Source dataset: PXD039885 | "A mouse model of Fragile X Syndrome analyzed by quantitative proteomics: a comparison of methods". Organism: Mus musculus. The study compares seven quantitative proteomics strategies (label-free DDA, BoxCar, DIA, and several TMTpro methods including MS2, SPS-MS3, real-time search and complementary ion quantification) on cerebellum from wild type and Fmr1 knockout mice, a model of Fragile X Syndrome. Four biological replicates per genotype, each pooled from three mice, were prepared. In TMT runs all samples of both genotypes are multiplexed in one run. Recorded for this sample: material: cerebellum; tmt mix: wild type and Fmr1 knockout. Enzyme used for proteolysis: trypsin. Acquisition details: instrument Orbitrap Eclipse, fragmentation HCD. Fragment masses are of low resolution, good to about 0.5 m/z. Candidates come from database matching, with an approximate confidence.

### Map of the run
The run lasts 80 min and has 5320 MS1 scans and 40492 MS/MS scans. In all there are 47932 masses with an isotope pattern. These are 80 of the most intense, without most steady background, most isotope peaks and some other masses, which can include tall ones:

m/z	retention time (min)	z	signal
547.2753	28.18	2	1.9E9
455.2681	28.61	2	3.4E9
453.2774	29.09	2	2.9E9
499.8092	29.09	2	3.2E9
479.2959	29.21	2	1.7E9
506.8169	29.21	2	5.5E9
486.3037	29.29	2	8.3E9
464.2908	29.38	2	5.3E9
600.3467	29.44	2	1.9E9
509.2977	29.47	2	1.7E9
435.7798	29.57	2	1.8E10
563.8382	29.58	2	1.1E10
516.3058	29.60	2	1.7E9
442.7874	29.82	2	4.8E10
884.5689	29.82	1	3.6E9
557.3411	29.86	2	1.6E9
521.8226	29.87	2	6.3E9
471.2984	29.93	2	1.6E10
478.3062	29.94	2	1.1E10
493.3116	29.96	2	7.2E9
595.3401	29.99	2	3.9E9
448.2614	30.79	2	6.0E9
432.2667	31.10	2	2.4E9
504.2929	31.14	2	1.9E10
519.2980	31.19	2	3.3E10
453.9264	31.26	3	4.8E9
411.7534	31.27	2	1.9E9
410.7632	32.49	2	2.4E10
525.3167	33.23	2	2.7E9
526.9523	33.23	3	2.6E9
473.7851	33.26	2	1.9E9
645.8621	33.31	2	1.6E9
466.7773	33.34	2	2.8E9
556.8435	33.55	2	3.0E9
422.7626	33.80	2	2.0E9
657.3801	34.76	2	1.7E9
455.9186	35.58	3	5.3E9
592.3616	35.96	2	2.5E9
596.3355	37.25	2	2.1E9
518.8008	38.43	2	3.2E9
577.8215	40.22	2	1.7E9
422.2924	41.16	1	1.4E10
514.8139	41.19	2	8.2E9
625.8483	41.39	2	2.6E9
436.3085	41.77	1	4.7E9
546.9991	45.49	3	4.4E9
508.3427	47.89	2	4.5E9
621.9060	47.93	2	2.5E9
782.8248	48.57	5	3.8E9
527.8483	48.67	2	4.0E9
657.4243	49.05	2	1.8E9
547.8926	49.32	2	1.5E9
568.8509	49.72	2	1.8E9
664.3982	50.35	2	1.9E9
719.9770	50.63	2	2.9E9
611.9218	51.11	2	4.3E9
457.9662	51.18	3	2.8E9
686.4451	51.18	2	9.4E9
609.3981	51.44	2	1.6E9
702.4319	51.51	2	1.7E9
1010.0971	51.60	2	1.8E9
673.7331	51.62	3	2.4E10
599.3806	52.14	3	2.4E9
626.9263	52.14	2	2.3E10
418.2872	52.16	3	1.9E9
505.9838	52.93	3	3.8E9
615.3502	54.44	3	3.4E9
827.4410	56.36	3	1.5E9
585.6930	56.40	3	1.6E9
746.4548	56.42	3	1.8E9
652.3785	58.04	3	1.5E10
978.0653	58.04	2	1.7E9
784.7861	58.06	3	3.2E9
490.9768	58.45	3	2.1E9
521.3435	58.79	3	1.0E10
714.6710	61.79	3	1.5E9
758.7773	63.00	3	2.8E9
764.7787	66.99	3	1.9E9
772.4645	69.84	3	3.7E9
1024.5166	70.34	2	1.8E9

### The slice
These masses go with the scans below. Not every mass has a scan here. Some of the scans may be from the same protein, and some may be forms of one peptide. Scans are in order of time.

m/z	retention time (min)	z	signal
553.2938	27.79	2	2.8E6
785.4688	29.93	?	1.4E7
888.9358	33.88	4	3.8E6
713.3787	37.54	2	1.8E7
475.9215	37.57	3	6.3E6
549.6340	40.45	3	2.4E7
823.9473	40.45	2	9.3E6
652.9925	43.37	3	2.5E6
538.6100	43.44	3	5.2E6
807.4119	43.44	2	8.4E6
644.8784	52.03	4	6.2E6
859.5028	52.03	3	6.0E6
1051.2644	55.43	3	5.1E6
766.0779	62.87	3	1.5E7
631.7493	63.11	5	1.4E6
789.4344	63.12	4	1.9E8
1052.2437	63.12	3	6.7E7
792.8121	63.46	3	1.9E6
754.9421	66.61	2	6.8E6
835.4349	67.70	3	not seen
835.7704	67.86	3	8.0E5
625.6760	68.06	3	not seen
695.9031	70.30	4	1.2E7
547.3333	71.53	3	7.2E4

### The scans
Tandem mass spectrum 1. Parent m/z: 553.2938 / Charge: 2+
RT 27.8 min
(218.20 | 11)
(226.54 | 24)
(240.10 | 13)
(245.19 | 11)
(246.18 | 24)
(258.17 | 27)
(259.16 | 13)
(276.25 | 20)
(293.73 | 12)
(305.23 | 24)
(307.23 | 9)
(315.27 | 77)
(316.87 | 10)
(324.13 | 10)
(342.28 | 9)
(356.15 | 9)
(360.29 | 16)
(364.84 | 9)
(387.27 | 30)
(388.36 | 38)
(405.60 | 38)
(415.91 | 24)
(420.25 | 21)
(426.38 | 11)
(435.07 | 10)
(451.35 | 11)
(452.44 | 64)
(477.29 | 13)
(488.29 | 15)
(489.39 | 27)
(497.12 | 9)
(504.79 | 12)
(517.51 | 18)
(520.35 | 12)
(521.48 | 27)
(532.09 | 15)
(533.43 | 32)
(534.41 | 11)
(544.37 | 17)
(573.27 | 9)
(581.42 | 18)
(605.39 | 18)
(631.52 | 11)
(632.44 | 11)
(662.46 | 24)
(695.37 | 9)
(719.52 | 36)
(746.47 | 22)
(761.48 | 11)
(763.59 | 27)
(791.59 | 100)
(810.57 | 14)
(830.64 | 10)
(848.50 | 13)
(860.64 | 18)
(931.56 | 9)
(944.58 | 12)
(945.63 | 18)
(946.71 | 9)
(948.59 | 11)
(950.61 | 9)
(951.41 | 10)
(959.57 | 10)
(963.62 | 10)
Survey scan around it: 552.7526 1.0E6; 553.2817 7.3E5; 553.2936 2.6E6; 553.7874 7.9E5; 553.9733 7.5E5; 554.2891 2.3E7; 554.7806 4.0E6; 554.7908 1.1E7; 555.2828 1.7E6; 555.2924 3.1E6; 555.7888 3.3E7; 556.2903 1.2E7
Annotation: y2 +AR = 246.18 | b1 +(+304.21)-D = 420.25 | b2 +P = 517.51 | b4 +DE = 761.48 | b5 +V = 860.64 | b6 +A = 931.56 | a2 = 489.39 | precursor-H2O²⁺ = 544.37
Match: (+304.21)-DPDEVAR (about even)

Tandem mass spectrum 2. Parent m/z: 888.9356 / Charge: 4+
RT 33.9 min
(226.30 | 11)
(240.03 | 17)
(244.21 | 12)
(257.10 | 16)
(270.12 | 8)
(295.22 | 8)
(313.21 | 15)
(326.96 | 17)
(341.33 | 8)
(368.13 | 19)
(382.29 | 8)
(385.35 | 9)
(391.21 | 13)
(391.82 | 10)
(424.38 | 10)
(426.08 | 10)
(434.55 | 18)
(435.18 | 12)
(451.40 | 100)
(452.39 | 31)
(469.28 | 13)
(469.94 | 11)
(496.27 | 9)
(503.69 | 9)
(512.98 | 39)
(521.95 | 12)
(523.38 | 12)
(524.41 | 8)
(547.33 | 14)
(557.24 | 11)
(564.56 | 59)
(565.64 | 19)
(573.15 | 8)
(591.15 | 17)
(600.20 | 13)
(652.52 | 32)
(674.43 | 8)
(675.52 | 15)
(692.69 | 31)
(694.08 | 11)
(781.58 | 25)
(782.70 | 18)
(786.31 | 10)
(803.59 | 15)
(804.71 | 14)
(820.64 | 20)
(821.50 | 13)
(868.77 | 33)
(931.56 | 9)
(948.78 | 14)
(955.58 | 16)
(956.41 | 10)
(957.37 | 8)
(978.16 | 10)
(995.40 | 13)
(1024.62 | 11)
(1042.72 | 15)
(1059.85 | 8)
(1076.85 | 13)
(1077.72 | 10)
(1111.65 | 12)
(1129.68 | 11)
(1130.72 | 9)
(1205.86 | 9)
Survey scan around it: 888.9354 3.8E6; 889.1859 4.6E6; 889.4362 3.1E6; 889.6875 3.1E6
Annotation: y1 +K(+304.21) = 451.40 | y2 +L = 564.56 | y3 +Q = 692.69 | y4 +Q = 820.64 | y5 +Q = 948.78 | y6 +Q = 1076.85 | y15²⁺ = 995.40 | b2 +(+304.21)-M(+15.99)A = 523.38 | b3 +E = 652.52 | b4 +E = 781.58 | b5 +S = 868.77 | b6 +S = 955.58 | b7 +S = 1042.72 | b8 +S = 1129.68 | y6-NH3 = 1059.85 | b7-H2O = 1024.62 | a1 = 424.38 | y2 isotope = 565.64 | y4 isotope = 821.50 | b6 isotope = 956.41 | y6 isotope = 1077.72 | b8 isotope = 1130.72
Match: (+304.21)-M(+15.99)AEESSSSSSSSSPTAATSQQQQQQQLK(+304.21) (almost certain)

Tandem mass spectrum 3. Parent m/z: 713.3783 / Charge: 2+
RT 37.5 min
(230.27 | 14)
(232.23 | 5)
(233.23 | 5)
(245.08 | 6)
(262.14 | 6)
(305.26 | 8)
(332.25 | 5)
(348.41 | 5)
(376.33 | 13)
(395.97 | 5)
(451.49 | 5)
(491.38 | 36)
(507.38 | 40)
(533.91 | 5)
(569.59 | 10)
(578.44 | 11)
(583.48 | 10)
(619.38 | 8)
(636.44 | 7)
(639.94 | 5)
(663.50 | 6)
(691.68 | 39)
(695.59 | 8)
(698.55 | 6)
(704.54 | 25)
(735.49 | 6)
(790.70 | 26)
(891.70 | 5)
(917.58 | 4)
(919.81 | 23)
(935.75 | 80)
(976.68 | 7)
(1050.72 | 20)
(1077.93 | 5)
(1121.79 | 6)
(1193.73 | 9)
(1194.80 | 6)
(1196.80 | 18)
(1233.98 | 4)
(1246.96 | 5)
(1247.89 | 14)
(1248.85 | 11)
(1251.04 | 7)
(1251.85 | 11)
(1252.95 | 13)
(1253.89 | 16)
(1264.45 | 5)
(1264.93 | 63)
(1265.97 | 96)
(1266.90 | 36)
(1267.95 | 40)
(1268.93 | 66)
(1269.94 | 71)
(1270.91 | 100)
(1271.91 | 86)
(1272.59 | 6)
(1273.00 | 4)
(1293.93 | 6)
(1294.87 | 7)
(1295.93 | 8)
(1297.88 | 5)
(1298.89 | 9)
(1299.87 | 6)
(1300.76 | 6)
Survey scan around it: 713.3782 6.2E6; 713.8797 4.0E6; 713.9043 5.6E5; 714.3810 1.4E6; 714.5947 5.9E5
Annotation: y5 = 507.38 | y6 +E = 636.44 | y7 +V = 735.49 | y9 +SL = 935.75 | y10 +D = 1050.72 | b1 +(+304.21)-A = 376.33 | b2 +D = 491.38 | b3 +S = 578.44 | b4 +L = 691.68 | b5 +V = 790.70 | b6 +E = 919.81 | b7 +G = 976.68 | b8 +T = 1077.93 | b10 +SS = 1251.85 | y3-NH3 = 332.25 | y6-NH3 = 619.38 | y9-H2O = 917.58 | b10-H2O = 1233.98 | a1 = 348.41 | a4 = 663.50 | a6 = 891.70 | precursor-H2O²⁺ = 704.54
Match: (+304.21)-ADSLVEGTSSR (almost certain)

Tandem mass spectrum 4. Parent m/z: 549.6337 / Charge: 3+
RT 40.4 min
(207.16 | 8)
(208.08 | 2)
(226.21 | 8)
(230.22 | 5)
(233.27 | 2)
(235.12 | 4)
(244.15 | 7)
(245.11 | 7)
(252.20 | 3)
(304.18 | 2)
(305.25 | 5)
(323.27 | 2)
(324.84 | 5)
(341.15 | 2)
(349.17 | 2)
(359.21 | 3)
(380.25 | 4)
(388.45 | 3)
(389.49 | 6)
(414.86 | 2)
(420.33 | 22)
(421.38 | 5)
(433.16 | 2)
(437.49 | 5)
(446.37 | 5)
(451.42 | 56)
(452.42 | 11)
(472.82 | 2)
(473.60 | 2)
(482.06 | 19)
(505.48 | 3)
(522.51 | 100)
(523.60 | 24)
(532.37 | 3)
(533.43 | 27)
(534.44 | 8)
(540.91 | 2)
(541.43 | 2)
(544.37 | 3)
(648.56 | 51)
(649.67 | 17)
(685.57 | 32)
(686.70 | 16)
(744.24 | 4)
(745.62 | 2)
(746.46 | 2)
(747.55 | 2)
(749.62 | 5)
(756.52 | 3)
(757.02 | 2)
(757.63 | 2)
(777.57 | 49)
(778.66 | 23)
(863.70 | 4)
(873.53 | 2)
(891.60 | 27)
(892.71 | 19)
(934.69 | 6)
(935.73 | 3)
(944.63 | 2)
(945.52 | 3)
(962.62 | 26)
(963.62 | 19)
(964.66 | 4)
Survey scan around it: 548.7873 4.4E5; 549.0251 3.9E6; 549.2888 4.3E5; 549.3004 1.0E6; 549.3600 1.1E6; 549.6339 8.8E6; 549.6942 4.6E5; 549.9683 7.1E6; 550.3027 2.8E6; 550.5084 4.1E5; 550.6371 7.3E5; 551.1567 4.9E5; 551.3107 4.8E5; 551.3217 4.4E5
Annotation: y1 +K(+304.21) = 451.42 | y2 +A = 522.51 | y3 +Y = 685.57 | y4 +A = 756.52 | b1 +(+304.21)-D = 420.33 | b2 +I = 533.43 | b3 +D = 648.56 | b4 +E = 777.57 | b4²⁺ = 389.49 | b5 +N = 891.60 | b5²⁺ = 446.37 | b6 +A = 962.62 | b6²⁺ = 482.06 | b6-H2O = 944.63 | b1 isotope = 421.38 | y1 isotope = 452.42 | y2 isotope = 523.60 | b2 isotope = 534.44 | b3 isotope = 649.67 | y3 isotope = 686.70 | b4 isotope = 778.66 | b5 isotope = 892.71 | b6 isotope = 963.62
Match: (+304.21)-DIDENAYAK(+304.21) (almost certain)

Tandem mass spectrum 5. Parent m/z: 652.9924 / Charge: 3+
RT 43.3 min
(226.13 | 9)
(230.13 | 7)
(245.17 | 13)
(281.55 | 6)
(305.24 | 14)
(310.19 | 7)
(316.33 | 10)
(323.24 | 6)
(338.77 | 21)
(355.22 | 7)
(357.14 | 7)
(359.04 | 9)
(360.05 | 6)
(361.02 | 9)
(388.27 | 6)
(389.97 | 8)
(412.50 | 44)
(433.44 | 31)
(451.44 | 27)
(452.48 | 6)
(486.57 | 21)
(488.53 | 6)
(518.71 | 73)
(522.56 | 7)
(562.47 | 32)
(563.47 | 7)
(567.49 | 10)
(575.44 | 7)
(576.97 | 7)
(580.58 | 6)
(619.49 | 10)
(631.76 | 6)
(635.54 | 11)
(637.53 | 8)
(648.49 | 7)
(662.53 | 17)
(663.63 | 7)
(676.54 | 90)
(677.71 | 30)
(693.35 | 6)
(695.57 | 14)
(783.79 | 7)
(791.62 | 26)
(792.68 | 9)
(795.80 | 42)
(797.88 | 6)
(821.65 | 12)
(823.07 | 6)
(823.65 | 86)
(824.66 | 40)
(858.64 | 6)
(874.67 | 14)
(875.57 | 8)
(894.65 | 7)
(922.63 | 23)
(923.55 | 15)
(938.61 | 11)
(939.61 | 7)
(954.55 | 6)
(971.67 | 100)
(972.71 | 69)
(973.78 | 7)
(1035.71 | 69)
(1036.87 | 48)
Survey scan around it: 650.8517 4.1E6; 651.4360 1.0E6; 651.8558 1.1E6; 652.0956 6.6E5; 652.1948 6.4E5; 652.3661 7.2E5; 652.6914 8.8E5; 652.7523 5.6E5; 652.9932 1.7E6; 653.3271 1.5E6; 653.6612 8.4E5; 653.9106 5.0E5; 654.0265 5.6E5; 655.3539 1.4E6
Annotation: y4 = 488.53 | y5 +S = 575.44 | y6 +S = 662.53 | y7 +E = 791.62 | y8 +M(+15.99) = 938.61 | y9 +P = 1035.71 | y9²⁺ = 518.71 | b1 +(+304.21)-Q = 433.44 | b2 +E = 562.47 | b3 +N = 676.54 | b4 +F = 823.65 | b4²⁺ = 412.50 | b5 +V = 922.63 | a5 = 894.65 | b2 isotope = 563.47 | y6 isotope = 663.63 | b3 isotope = 677.71 | y7 isotope = 792.68 | b4 isotope = 824.66 | b5 isotope = 923.55 | y8 isotope = 939.61 | y9 isotope = 1036.87
Match: (+304.21)-QENFVPM(+15.99)ESSALER (almost certain)

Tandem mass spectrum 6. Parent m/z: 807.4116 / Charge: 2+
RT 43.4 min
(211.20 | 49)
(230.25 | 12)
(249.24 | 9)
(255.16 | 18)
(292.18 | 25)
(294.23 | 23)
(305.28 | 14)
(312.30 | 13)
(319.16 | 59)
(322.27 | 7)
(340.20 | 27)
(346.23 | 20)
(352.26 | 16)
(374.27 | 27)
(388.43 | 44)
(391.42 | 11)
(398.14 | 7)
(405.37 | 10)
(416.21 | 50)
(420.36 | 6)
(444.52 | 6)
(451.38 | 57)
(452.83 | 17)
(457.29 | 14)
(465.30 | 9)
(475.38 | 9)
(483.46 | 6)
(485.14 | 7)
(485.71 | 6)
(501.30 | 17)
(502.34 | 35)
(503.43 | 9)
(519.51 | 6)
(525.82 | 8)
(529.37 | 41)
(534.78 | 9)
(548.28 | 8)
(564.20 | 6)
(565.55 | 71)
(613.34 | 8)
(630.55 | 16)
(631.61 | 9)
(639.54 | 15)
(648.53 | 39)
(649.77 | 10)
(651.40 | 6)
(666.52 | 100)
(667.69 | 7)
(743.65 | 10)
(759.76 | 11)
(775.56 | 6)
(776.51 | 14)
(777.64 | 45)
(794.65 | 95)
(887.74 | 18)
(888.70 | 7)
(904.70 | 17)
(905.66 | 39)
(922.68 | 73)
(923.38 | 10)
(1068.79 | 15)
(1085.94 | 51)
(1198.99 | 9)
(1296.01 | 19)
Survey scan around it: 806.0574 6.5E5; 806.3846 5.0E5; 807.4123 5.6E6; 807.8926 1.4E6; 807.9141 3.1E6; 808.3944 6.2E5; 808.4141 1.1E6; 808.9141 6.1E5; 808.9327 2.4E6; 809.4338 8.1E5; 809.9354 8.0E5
Annotation: y1 +K(+304.21) = 451.38 | y2 +N = 565.55 | y3 +T = 666.52 | y4 +Q = 794.65 | y5 +Q = 922.68 | y6 +Y = 1085.94 | y7 +L = 1198.99 | y8 +P = 1296.01 | y8²⁺ = 648.53 | b2 +(+42.01)-M(+15.99)E = 319.16 | b3 +P = 416.21 | b4 +L = 529.37 | y4-H2O = 776.51 | y5-H2O = 904.70 | y6-NH3 = 1068.79 | b3-H2O = 398.14 | a3 = 388.43 | a4 = 501.30 | y3 isotope = 667.69
Match: (+42.01)-M(+15.99)EPLYQQTNK(+304.21) (almost certain)

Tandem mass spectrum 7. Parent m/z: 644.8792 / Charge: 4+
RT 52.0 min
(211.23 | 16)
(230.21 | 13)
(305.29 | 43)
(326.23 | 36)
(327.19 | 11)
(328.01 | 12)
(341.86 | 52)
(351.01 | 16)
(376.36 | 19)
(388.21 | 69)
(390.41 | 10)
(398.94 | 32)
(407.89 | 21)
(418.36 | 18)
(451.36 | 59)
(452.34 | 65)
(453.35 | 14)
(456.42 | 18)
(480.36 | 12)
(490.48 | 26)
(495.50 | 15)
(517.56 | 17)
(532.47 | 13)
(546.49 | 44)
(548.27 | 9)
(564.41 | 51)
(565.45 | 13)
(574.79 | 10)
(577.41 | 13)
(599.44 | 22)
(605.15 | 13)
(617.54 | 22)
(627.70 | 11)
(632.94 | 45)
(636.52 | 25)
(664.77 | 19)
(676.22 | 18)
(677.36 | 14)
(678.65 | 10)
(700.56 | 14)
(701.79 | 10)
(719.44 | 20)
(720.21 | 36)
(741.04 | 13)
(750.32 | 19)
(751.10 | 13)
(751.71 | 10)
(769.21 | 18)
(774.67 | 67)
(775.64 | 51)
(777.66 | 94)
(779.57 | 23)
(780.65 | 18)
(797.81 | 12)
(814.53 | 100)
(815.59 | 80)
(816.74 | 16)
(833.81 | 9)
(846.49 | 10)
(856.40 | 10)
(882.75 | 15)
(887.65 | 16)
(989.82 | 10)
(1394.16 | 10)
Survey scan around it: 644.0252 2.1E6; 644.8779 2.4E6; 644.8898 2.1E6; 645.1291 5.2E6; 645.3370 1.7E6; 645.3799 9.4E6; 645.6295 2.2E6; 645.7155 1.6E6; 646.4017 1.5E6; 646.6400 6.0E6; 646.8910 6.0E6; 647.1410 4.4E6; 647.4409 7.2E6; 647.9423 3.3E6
Annotation: y1 +K(+304.21) = 451.36 | y2 +L = 564.41 | y4 +PL = 774.67 | y4²⁺ = 388.21 | y7²⁺ +SGK(+304.21) = 676.22 | y8²⁺ +S = 719.44 | y8³⁺ = 480.36 | y10²⁺ +LD = 833.81 | y13²⁺ +TNP = 989.82 | b1 +(+304.21)-M(+15.99) = 452.34 | b2 +F = 599.44 | b3 +T = 700.56 | b4 +N = 814.53 | y2-H2O = 546.49 | b1 isotope = 453.35 | y2 isotope = 565.45
Match: (+304.21)-M(+15.99)FTNPLDSSGK(+304.21)PLLK(+304.21) (almost certain)

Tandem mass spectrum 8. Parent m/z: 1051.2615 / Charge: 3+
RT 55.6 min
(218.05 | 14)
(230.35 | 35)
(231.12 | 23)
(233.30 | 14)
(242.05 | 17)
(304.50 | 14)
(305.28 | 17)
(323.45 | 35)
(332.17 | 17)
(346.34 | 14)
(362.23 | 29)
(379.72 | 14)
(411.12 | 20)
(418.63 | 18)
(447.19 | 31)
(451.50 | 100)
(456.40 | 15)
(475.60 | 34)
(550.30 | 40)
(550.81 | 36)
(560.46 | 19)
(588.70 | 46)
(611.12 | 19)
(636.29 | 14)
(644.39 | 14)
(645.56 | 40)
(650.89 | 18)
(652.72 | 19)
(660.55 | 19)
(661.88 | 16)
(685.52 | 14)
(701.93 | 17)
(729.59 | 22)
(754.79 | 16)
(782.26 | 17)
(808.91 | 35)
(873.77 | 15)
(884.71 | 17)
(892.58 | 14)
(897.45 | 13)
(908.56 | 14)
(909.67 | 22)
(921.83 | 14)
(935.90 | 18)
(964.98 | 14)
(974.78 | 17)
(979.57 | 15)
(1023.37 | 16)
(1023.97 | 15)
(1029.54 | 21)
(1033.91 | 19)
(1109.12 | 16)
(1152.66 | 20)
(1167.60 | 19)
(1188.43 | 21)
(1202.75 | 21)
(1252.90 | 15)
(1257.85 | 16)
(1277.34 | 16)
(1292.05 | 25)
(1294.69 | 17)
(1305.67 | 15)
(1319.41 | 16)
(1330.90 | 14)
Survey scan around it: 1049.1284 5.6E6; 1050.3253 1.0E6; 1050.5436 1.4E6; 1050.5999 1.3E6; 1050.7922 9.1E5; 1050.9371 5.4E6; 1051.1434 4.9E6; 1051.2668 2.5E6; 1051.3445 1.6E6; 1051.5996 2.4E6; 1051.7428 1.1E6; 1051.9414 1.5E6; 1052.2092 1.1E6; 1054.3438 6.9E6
Annotation: y1 +K(+304.21) = 451.50 | y9²⁺ = 644.39 | y11²⁺ +VA = 729.59 | b6 = 892.58 | b7 +S = 979.57 | b15²⁺ = 897.45 | b21²⁺ = 1188.43 | b23²⁺ +NV = 1294.69 | y3-H2O = 645.56
Match: (+304.21)-EGVC(+57.02)AASLPTTM(+15.99)GVVAGILVQNVLK(+304.21) (highly likely)

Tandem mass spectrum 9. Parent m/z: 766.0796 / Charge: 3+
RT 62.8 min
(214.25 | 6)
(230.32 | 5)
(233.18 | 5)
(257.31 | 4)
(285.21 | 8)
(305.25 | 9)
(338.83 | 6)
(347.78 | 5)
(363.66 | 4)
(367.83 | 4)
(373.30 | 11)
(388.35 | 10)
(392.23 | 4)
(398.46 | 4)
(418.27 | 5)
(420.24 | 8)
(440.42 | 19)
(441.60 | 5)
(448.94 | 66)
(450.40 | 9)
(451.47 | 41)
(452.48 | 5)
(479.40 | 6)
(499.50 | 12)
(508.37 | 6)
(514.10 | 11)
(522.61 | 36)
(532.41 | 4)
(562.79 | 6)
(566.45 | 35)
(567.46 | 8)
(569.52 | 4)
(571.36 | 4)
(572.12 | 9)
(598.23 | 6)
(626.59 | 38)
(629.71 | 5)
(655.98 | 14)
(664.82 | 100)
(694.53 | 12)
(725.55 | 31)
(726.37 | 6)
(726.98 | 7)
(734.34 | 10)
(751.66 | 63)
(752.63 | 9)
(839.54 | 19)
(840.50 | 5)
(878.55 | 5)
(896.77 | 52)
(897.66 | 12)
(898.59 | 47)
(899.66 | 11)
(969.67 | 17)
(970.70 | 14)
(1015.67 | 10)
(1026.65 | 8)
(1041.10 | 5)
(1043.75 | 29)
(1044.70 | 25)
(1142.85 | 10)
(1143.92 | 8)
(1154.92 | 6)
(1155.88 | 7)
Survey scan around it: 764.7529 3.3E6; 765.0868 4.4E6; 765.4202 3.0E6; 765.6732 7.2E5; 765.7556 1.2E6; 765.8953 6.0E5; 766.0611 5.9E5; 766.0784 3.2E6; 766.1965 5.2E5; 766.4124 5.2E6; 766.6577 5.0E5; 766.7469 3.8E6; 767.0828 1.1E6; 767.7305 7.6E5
Annotation: y1 +K(+304.21) = 451.47 | y2 +D = 566.45 | y3 +Q = 694.53 | y4 +G = 751.66 | y5 +F = 898.59 | y6 +A = 969.67 | b1 +(+304.21)-S = 392.23 | b2 +S = 479.40 | b3 +F = 626.59 | b4 +V = 725.55 | b5 +N = 839.54 | b6 +G = 896.77 | b6²⁺ = 448.94 | b7 +F = 1043.75 | b7²⁺ = 522.61 | b8 +V = 1142.85 | b8²⁺ = 572.12 | b10²⁺ +NA = 664.82 | b6-H2O = 878.55 | b7-NH3 = 1026.65 | a7 = 1015.67 | y1 isotope = 452.48 | y2 isotope = 567.46 | b4 isotope = 726.37 | y4 isotope = 752.63 | b5 isotope = 840.50 | b6 isotope = 897.66 | y5 isotope = 899.66 | b8 isotope = 1143.92
Match: (+304.21)-SSFVNGFVNAAFGQDK(+304.21) (almost certain)

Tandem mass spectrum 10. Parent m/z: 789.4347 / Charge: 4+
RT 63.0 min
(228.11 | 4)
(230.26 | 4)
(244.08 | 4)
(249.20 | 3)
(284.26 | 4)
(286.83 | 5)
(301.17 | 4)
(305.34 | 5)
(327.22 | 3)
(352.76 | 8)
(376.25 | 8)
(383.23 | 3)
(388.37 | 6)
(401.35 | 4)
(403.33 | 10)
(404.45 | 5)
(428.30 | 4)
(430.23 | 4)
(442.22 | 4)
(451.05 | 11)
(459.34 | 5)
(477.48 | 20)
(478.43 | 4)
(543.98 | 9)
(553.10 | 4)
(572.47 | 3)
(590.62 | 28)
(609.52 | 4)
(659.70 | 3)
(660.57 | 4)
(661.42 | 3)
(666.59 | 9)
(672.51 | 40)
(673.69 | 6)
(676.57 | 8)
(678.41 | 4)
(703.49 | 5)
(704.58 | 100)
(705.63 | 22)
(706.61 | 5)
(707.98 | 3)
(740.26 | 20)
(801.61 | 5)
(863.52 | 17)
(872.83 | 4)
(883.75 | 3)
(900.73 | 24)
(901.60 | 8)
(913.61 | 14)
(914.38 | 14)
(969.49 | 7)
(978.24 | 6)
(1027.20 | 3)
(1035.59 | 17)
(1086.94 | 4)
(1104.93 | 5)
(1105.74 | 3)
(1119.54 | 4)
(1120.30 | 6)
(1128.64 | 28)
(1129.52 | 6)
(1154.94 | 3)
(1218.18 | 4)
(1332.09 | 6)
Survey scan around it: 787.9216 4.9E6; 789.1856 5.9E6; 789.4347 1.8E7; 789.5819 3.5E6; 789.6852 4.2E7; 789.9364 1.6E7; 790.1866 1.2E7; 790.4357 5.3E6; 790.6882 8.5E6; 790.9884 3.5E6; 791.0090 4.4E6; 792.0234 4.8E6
Annotation: y3 +VER = 403.33 | y6 +PGD = 672.51 | y7 +K(+304.21) = 1104.93 | y7²⁺ = 553.10 | y9²⁺ +NL = 666.59 | y10²⁺ +F = 740.26 | y13²⁺ +TFV = 913.61 | y14²⁺ +E = 978.24 | b2 +(+304.21)-AT = 477.48 | b3 +L = 590.62 | b4 +N = 704.58 | b5 +P = 801.61 | b6 +V = 900.73 | b6²⁺ = 451.05 | b3-H2O = 572.47 | b6-NH3 = 883.75 | a4 = 676.57 | b7²⁺ or y7-H2O²⁺ = 543.98 | b2 isotope = 478.43 | y6 isotope = 673.69 | b4 isotope = 705.63 | b6 isotope = 901.60 | y7 isotope = 1105.74
Match: (+304.21)-ATLNPVWNETFVFNLK(+304.21)PGDVER (almost certain)

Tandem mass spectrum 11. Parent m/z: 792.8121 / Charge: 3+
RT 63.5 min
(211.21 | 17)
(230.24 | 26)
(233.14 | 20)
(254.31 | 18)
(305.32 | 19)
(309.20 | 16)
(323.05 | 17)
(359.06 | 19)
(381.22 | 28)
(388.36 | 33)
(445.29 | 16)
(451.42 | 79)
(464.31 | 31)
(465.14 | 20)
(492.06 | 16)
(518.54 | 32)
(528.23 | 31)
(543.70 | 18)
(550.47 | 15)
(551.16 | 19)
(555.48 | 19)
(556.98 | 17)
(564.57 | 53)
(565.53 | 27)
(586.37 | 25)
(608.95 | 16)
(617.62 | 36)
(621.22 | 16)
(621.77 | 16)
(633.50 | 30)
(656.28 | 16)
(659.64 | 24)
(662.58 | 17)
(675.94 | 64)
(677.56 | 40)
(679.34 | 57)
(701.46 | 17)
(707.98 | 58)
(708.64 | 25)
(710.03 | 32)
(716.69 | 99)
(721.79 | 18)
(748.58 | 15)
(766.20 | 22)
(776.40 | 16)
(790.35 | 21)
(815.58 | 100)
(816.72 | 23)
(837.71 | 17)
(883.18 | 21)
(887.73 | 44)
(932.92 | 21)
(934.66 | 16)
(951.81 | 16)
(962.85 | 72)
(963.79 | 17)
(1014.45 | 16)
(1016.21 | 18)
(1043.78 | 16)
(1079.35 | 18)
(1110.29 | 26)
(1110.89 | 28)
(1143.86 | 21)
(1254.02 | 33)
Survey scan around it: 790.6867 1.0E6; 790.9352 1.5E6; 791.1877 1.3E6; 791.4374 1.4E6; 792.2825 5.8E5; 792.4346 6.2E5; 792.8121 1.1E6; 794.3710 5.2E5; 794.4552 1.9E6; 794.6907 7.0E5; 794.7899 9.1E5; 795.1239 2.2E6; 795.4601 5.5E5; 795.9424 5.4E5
Annotation: y1 +K(+304.21) = 451.42 | y2 +L = 564.57 | y3 +I = 677.56 | y5 +PI = 887.73 | y10²⁺ = 707.98 | b2 +(+304.21)-NV = 518.54 | b3 +V = 617.62 | b4 +V = 716.69 | b5 +V = 815.58 | b6 +F = 962.85 | y9²⁺ or y3-H2O = 659.64 | b5 isotope = 816.72
Match: (+304.21)-NVVVVFPPGEM(+15.99)PIILK(+304.21) (almost certain)

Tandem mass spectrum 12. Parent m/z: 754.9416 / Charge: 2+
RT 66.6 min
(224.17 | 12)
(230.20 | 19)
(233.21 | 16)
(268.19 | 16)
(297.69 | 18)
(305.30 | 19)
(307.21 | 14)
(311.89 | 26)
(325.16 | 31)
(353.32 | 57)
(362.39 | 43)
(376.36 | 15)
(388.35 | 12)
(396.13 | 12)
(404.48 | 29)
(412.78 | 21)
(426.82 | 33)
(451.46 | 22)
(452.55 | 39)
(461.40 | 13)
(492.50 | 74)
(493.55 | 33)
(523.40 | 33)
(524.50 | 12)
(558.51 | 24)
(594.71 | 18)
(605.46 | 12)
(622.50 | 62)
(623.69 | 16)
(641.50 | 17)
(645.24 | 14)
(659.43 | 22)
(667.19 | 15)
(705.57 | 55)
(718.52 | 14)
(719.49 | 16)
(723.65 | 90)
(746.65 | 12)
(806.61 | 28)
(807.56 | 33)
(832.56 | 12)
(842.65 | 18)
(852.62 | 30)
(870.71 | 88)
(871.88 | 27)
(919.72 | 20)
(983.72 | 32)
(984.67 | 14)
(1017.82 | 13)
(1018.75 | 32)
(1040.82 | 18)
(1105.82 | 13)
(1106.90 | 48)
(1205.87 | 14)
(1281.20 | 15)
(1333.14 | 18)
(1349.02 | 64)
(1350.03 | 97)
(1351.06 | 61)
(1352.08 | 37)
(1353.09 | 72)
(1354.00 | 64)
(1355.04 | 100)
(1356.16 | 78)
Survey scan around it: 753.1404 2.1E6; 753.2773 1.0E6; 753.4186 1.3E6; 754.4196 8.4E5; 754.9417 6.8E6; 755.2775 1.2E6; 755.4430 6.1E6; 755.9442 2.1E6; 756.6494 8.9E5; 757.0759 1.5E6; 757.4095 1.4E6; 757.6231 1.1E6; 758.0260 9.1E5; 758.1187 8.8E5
Annotation: y4 = 492.50 | y7²⁺ +LAD = 396.13 | y11 = 1105.82 | b1 +(+304.21)-V = 404.48 | b2 +G = 461.40 | b4 +SG = 605.46 | b5 +L = 718.52 | b8 +LAD = 1017.82 | a1 = 376.36 | y4 isotope = 493.55
Match: (+304.21)-VGSGLLADFLGR (highly likely)

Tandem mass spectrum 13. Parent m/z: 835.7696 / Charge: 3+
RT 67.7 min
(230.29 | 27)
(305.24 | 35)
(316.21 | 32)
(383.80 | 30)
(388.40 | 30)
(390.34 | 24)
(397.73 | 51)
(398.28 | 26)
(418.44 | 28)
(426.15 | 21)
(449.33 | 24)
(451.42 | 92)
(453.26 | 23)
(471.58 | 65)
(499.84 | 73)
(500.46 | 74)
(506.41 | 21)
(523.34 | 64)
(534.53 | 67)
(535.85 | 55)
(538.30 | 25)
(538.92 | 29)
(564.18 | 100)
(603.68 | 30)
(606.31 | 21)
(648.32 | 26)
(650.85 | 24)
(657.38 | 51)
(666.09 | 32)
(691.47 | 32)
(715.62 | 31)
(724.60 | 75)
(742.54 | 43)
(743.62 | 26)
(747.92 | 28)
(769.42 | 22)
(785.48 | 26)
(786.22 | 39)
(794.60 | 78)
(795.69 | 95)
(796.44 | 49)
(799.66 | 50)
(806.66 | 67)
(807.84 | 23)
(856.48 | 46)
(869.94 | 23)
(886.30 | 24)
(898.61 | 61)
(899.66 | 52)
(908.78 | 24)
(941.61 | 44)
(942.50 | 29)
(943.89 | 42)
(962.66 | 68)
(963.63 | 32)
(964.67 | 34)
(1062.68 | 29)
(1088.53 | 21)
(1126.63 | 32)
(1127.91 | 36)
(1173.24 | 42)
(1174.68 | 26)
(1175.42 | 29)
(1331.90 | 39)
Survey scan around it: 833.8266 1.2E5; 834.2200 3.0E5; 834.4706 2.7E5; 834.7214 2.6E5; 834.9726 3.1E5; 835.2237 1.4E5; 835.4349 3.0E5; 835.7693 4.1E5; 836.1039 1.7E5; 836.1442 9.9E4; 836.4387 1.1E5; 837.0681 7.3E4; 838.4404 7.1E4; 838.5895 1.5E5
Annotation: y8 = 806.66 | y10 +GV = 962.66 | b2 +(+304.21)-DN = 534.53 | b4 +PY = 794.60 | b5 +F = 941.61 | b8 +GAG = 1126.63 | b17²⁺ = 964.67 | a2 = 506.41 | y8 isotope = 807.84 | b5 isotope = 942.50 | y10 isotope = 963.63
Match: (+304.21)-DNPYFGAGFGLVGVGTALAM(+15.99)AR at M+1 (highly likely)

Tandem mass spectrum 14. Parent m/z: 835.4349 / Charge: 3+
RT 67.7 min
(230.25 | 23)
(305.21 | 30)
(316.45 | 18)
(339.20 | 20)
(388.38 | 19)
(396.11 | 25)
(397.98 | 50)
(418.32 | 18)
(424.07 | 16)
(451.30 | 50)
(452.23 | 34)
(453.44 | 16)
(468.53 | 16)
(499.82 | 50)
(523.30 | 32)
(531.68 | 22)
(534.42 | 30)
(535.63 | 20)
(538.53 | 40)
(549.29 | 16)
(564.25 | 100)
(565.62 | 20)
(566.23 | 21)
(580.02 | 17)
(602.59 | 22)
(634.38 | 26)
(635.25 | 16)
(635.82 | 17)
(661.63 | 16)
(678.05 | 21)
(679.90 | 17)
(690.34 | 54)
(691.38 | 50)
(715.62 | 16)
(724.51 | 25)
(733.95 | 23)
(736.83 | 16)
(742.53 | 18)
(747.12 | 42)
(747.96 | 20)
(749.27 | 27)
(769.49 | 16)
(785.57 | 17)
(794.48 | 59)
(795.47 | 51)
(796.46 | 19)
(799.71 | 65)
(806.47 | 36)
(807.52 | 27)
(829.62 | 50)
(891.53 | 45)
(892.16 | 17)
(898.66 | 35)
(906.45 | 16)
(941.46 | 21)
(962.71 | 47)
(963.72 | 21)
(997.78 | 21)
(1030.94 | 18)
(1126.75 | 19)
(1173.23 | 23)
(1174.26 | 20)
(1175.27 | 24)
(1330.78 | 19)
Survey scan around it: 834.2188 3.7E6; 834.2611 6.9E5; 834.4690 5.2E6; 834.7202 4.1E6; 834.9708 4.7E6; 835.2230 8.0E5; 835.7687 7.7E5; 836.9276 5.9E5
Annotation: y7 = 749.27 | y8 +G = 806.47 | y10 +GV = 962.71 | y11²⁺ +V = 531.68 | y14²⁺ +FGL = 690.34 | b2 +(+304.21)-DN = 534.42 | b4 +PY = 794.48 | b4²⁺ = 397.98 | b5 +F = 941.46 | b8 +GAG = 1126.75 | b10 +FG = 1330.78 | precursor-H2O³⁺ = 829.62 | y10 isotope = 963.72
Match: (+304.21)-DNPYFGAGFGLVGVGTALAM(+15.99)AR (highly likely)

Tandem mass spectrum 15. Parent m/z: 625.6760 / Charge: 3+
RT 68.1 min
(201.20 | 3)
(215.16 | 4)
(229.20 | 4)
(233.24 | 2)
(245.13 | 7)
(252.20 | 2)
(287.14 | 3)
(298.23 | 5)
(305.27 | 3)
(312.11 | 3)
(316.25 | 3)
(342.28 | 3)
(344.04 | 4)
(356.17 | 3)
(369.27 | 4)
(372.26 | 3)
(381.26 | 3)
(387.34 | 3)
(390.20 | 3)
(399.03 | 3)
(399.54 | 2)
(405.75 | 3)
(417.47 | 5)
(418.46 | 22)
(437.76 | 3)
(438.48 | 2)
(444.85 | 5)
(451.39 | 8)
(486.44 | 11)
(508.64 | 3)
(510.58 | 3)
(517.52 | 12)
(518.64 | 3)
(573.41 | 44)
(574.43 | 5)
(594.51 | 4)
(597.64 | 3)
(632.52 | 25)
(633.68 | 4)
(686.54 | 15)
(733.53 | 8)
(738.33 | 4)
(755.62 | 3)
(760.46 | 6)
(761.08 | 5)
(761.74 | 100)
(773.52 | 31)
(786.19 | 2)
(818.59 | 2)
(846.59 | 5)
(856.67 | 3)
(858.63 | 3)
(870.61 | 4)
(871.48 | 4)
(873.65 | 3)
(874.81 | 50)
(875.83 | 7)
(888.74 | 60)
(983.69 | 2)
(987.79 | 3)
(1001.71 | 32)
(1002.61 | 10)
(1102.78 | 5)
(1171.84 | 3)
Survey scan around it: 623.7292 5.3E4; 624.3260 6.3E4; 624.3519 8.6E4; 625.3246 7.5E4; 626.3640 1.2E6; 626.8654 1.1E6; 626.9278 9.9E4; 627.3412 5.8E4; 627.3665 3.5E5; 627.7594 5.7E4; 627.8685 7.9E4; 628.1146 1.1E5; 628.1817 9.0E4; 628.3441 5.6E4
Annotation: y4 = 486.44 | y5 +S = 573.41 | y6 +L = 686.54 | y7 +S = 773.52 | y7²⁺ = 387.34 | y8 +D = 888.74 | y8²⁺ = 444.85 | y9 +L = 1001.71 | b1 +(+304.21)-I = 418.46 | b2 +V = 517.52 | b3 +D = 632.52 | b4 +E = 761.74 | b5 +I = 874.81 | b6 +L = 987.79 | b7 +D = 1102.78 | y8-H2O = 870.61 | y9-H2O = 983.69 | b5-H2O = 856.67 | b8-H2O = 1171.84 | a4 = 733.53 | b2 isotope = 518.64 | y5 isotope = 574.43 | b3 isotope = 633.68 | b5 isotope = 875.83 | y9 isotope = 1002.61
Match: (+304.21)-IVDEILDSLSSSHR (almost certain)

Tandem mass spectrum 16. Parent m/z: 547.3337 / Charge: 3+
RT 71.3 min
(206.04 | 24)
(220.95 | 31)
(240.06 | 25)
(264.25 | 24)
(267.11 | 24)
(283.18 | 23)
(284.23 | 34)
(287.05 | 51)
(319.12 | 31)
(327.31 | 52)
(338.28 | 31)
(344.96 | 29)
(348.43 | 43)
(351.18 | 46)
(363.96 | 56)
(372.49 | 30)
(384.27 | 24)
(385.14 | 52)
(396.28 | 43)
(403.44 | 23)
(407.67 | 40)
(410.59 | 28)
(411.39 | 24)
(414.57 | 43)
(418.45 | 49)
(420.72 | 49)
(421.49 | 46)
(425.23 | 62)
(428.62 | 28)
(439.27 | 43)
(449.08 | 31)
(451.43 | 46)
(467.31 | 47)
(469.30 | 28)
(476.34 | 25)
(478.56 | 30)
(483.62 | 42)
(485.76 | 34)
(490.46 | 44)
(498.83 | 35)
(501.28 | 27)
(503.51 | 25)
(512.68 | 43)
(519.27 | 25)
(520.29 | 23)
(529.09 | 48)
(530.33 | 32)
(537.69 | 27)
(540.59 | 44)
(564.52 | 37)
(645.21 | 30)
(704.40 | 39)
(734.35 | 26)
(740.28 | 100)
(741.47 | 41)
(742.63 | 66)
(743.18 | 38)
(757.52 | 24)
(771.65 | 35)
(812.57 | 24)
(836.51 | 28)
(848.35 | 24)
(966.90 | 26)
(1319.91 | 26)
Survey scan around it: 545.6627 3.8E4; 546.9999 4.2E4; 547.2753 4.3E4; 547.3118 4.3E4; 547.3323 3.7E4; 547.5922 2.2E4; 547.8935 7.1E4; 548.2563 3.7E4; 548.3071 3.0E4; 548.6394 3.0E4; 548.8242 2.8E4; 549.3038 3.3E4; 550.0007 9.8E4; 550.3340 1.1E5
Annotation: y1 +K(+304.21) = 451.43 | y2 +L = 564.52 | y5 +GNL = 848.35 | b6²⁺ or y5²⁺ = 425.23
Match: (+304.21)-DLTSAGNLLK(+304.21) (about even)

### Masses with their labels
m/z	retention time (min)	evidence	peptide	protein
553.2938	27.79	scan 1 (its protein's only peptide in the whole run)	(+304.21)-DPDEVAR (uncertain)	Fli1 (or a close relative), if the peptide is right (rests on one peptide)
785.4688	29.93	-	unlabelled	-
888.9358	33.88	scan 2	(+304.21)-M(+15.99)AEESSSSSSSSSPTAATSQQQQQQQLK(+304.21)	Cul4b
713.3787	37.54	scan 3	(+304.21)-ADSLVEGTSSR	Cmtr1
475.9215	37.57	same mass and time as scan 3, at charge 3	(+304.21)-ADSLVEGTSSR	Cmtr1
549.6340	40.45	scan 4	(+304.21)-DIDENAYAK(+304.21)	Psmd2
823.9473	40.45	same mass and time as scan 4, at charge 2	(+304.21)-DIDENAYAK(+304.21)	Psmd2
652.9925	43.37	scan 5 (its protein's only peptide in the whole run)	(+304.21)-QENFVPM(+15.99)ESSALER	Camta1 (rests on one peptide)
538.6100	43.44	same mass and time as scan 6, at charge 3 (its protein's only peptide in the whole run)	(+42.01)-M(+15.99)EPLYQQTNK(+304.21)	Gosr2 (rests on one peptide)
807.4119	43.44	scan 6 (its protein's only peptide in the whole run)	(+42.01)-M(+15.99)EPLYQQTNK(+304.21)	Gosr2 (rests on one peptide)
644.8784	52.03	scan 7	(+304.21)-M(+15.99)FTNPLDSSGK(+304.21)PLLK(+304.21)	Cmtr1
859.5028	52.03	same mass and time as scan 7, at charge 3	(+304.21)-M(+15.99)FTNPLDSSGK(+304.21)PLLK(+304.21)	Cmtr1
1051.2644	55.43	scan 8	(+304.21)-EGVC(+57.02)AASLPTTM(+15.99)GVVAGILVQNVLK(+304.21)	Uba5
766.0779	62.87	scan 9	(+304.21)-SSFVNGFVNAAFGQDK(+304.21)	Psmd2
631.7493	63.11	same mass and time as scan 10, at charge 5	(+304.21)-ATLNPVWNETFVFNLK(+304.21)PGDVER	Prkcg
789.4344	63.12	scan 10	(+304.21)-ATLNPVWNETFVFNLK(+304.21)PGDVER	Prkcg
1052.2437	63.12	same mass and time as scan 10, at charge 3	(+304.21)-ATLNPVWNETFVFNLK(+304.21)PGDVER	Prkcg
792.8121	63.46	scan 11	(+304.21)-NVVVVFPPGEM(+15.99)PIILK(+304.21)	Ahdc1
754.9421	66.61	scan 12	(+304.21)-VGSGLLADFLGR	Ahdc1
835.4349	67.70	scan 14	(+304.21)-DNPYFGAGFGLVGVGTALAM(+15.99)AR	Bcs1l
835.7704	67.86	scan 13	(+304.21)-DNPYFGAGFGLVGVGTALAM(+15.99)AR at M+1	Bcs1l
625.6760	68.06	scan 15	(+304.21)-IVDEILDSLSSSHR	Carmil1
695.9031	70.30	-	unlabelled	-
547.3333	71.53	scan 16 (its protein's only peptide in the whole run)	(+304.21)-DLTSAGNLLK(+304.21) (only a guess)	Spta1, if the peptide is right (rests on one peptide)

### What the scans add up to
- Scans 3 and 7: 2 peptides of Cap-specific mRNA (nucleoside-2'-O-)-methyltransferase 1 (Cmtr1, Q9DBC3). These scans cover residues 72-82 and 249-263 of its 837 residues.
- Scans 4 and 9: 2 peptides of 26S proteasome non-ATPase regulatory subunit 2 (Psmd2, Q8VDM4). These scans cover residues 220-228 and 374-389 of its 908 residues.
- Scans 11 and 12: 2 peptides of Transcription factor Gibbin (Ahdc1, Q6PAL7). These scans cover residues 526-541 and 1474-1485 of its 1594 residues.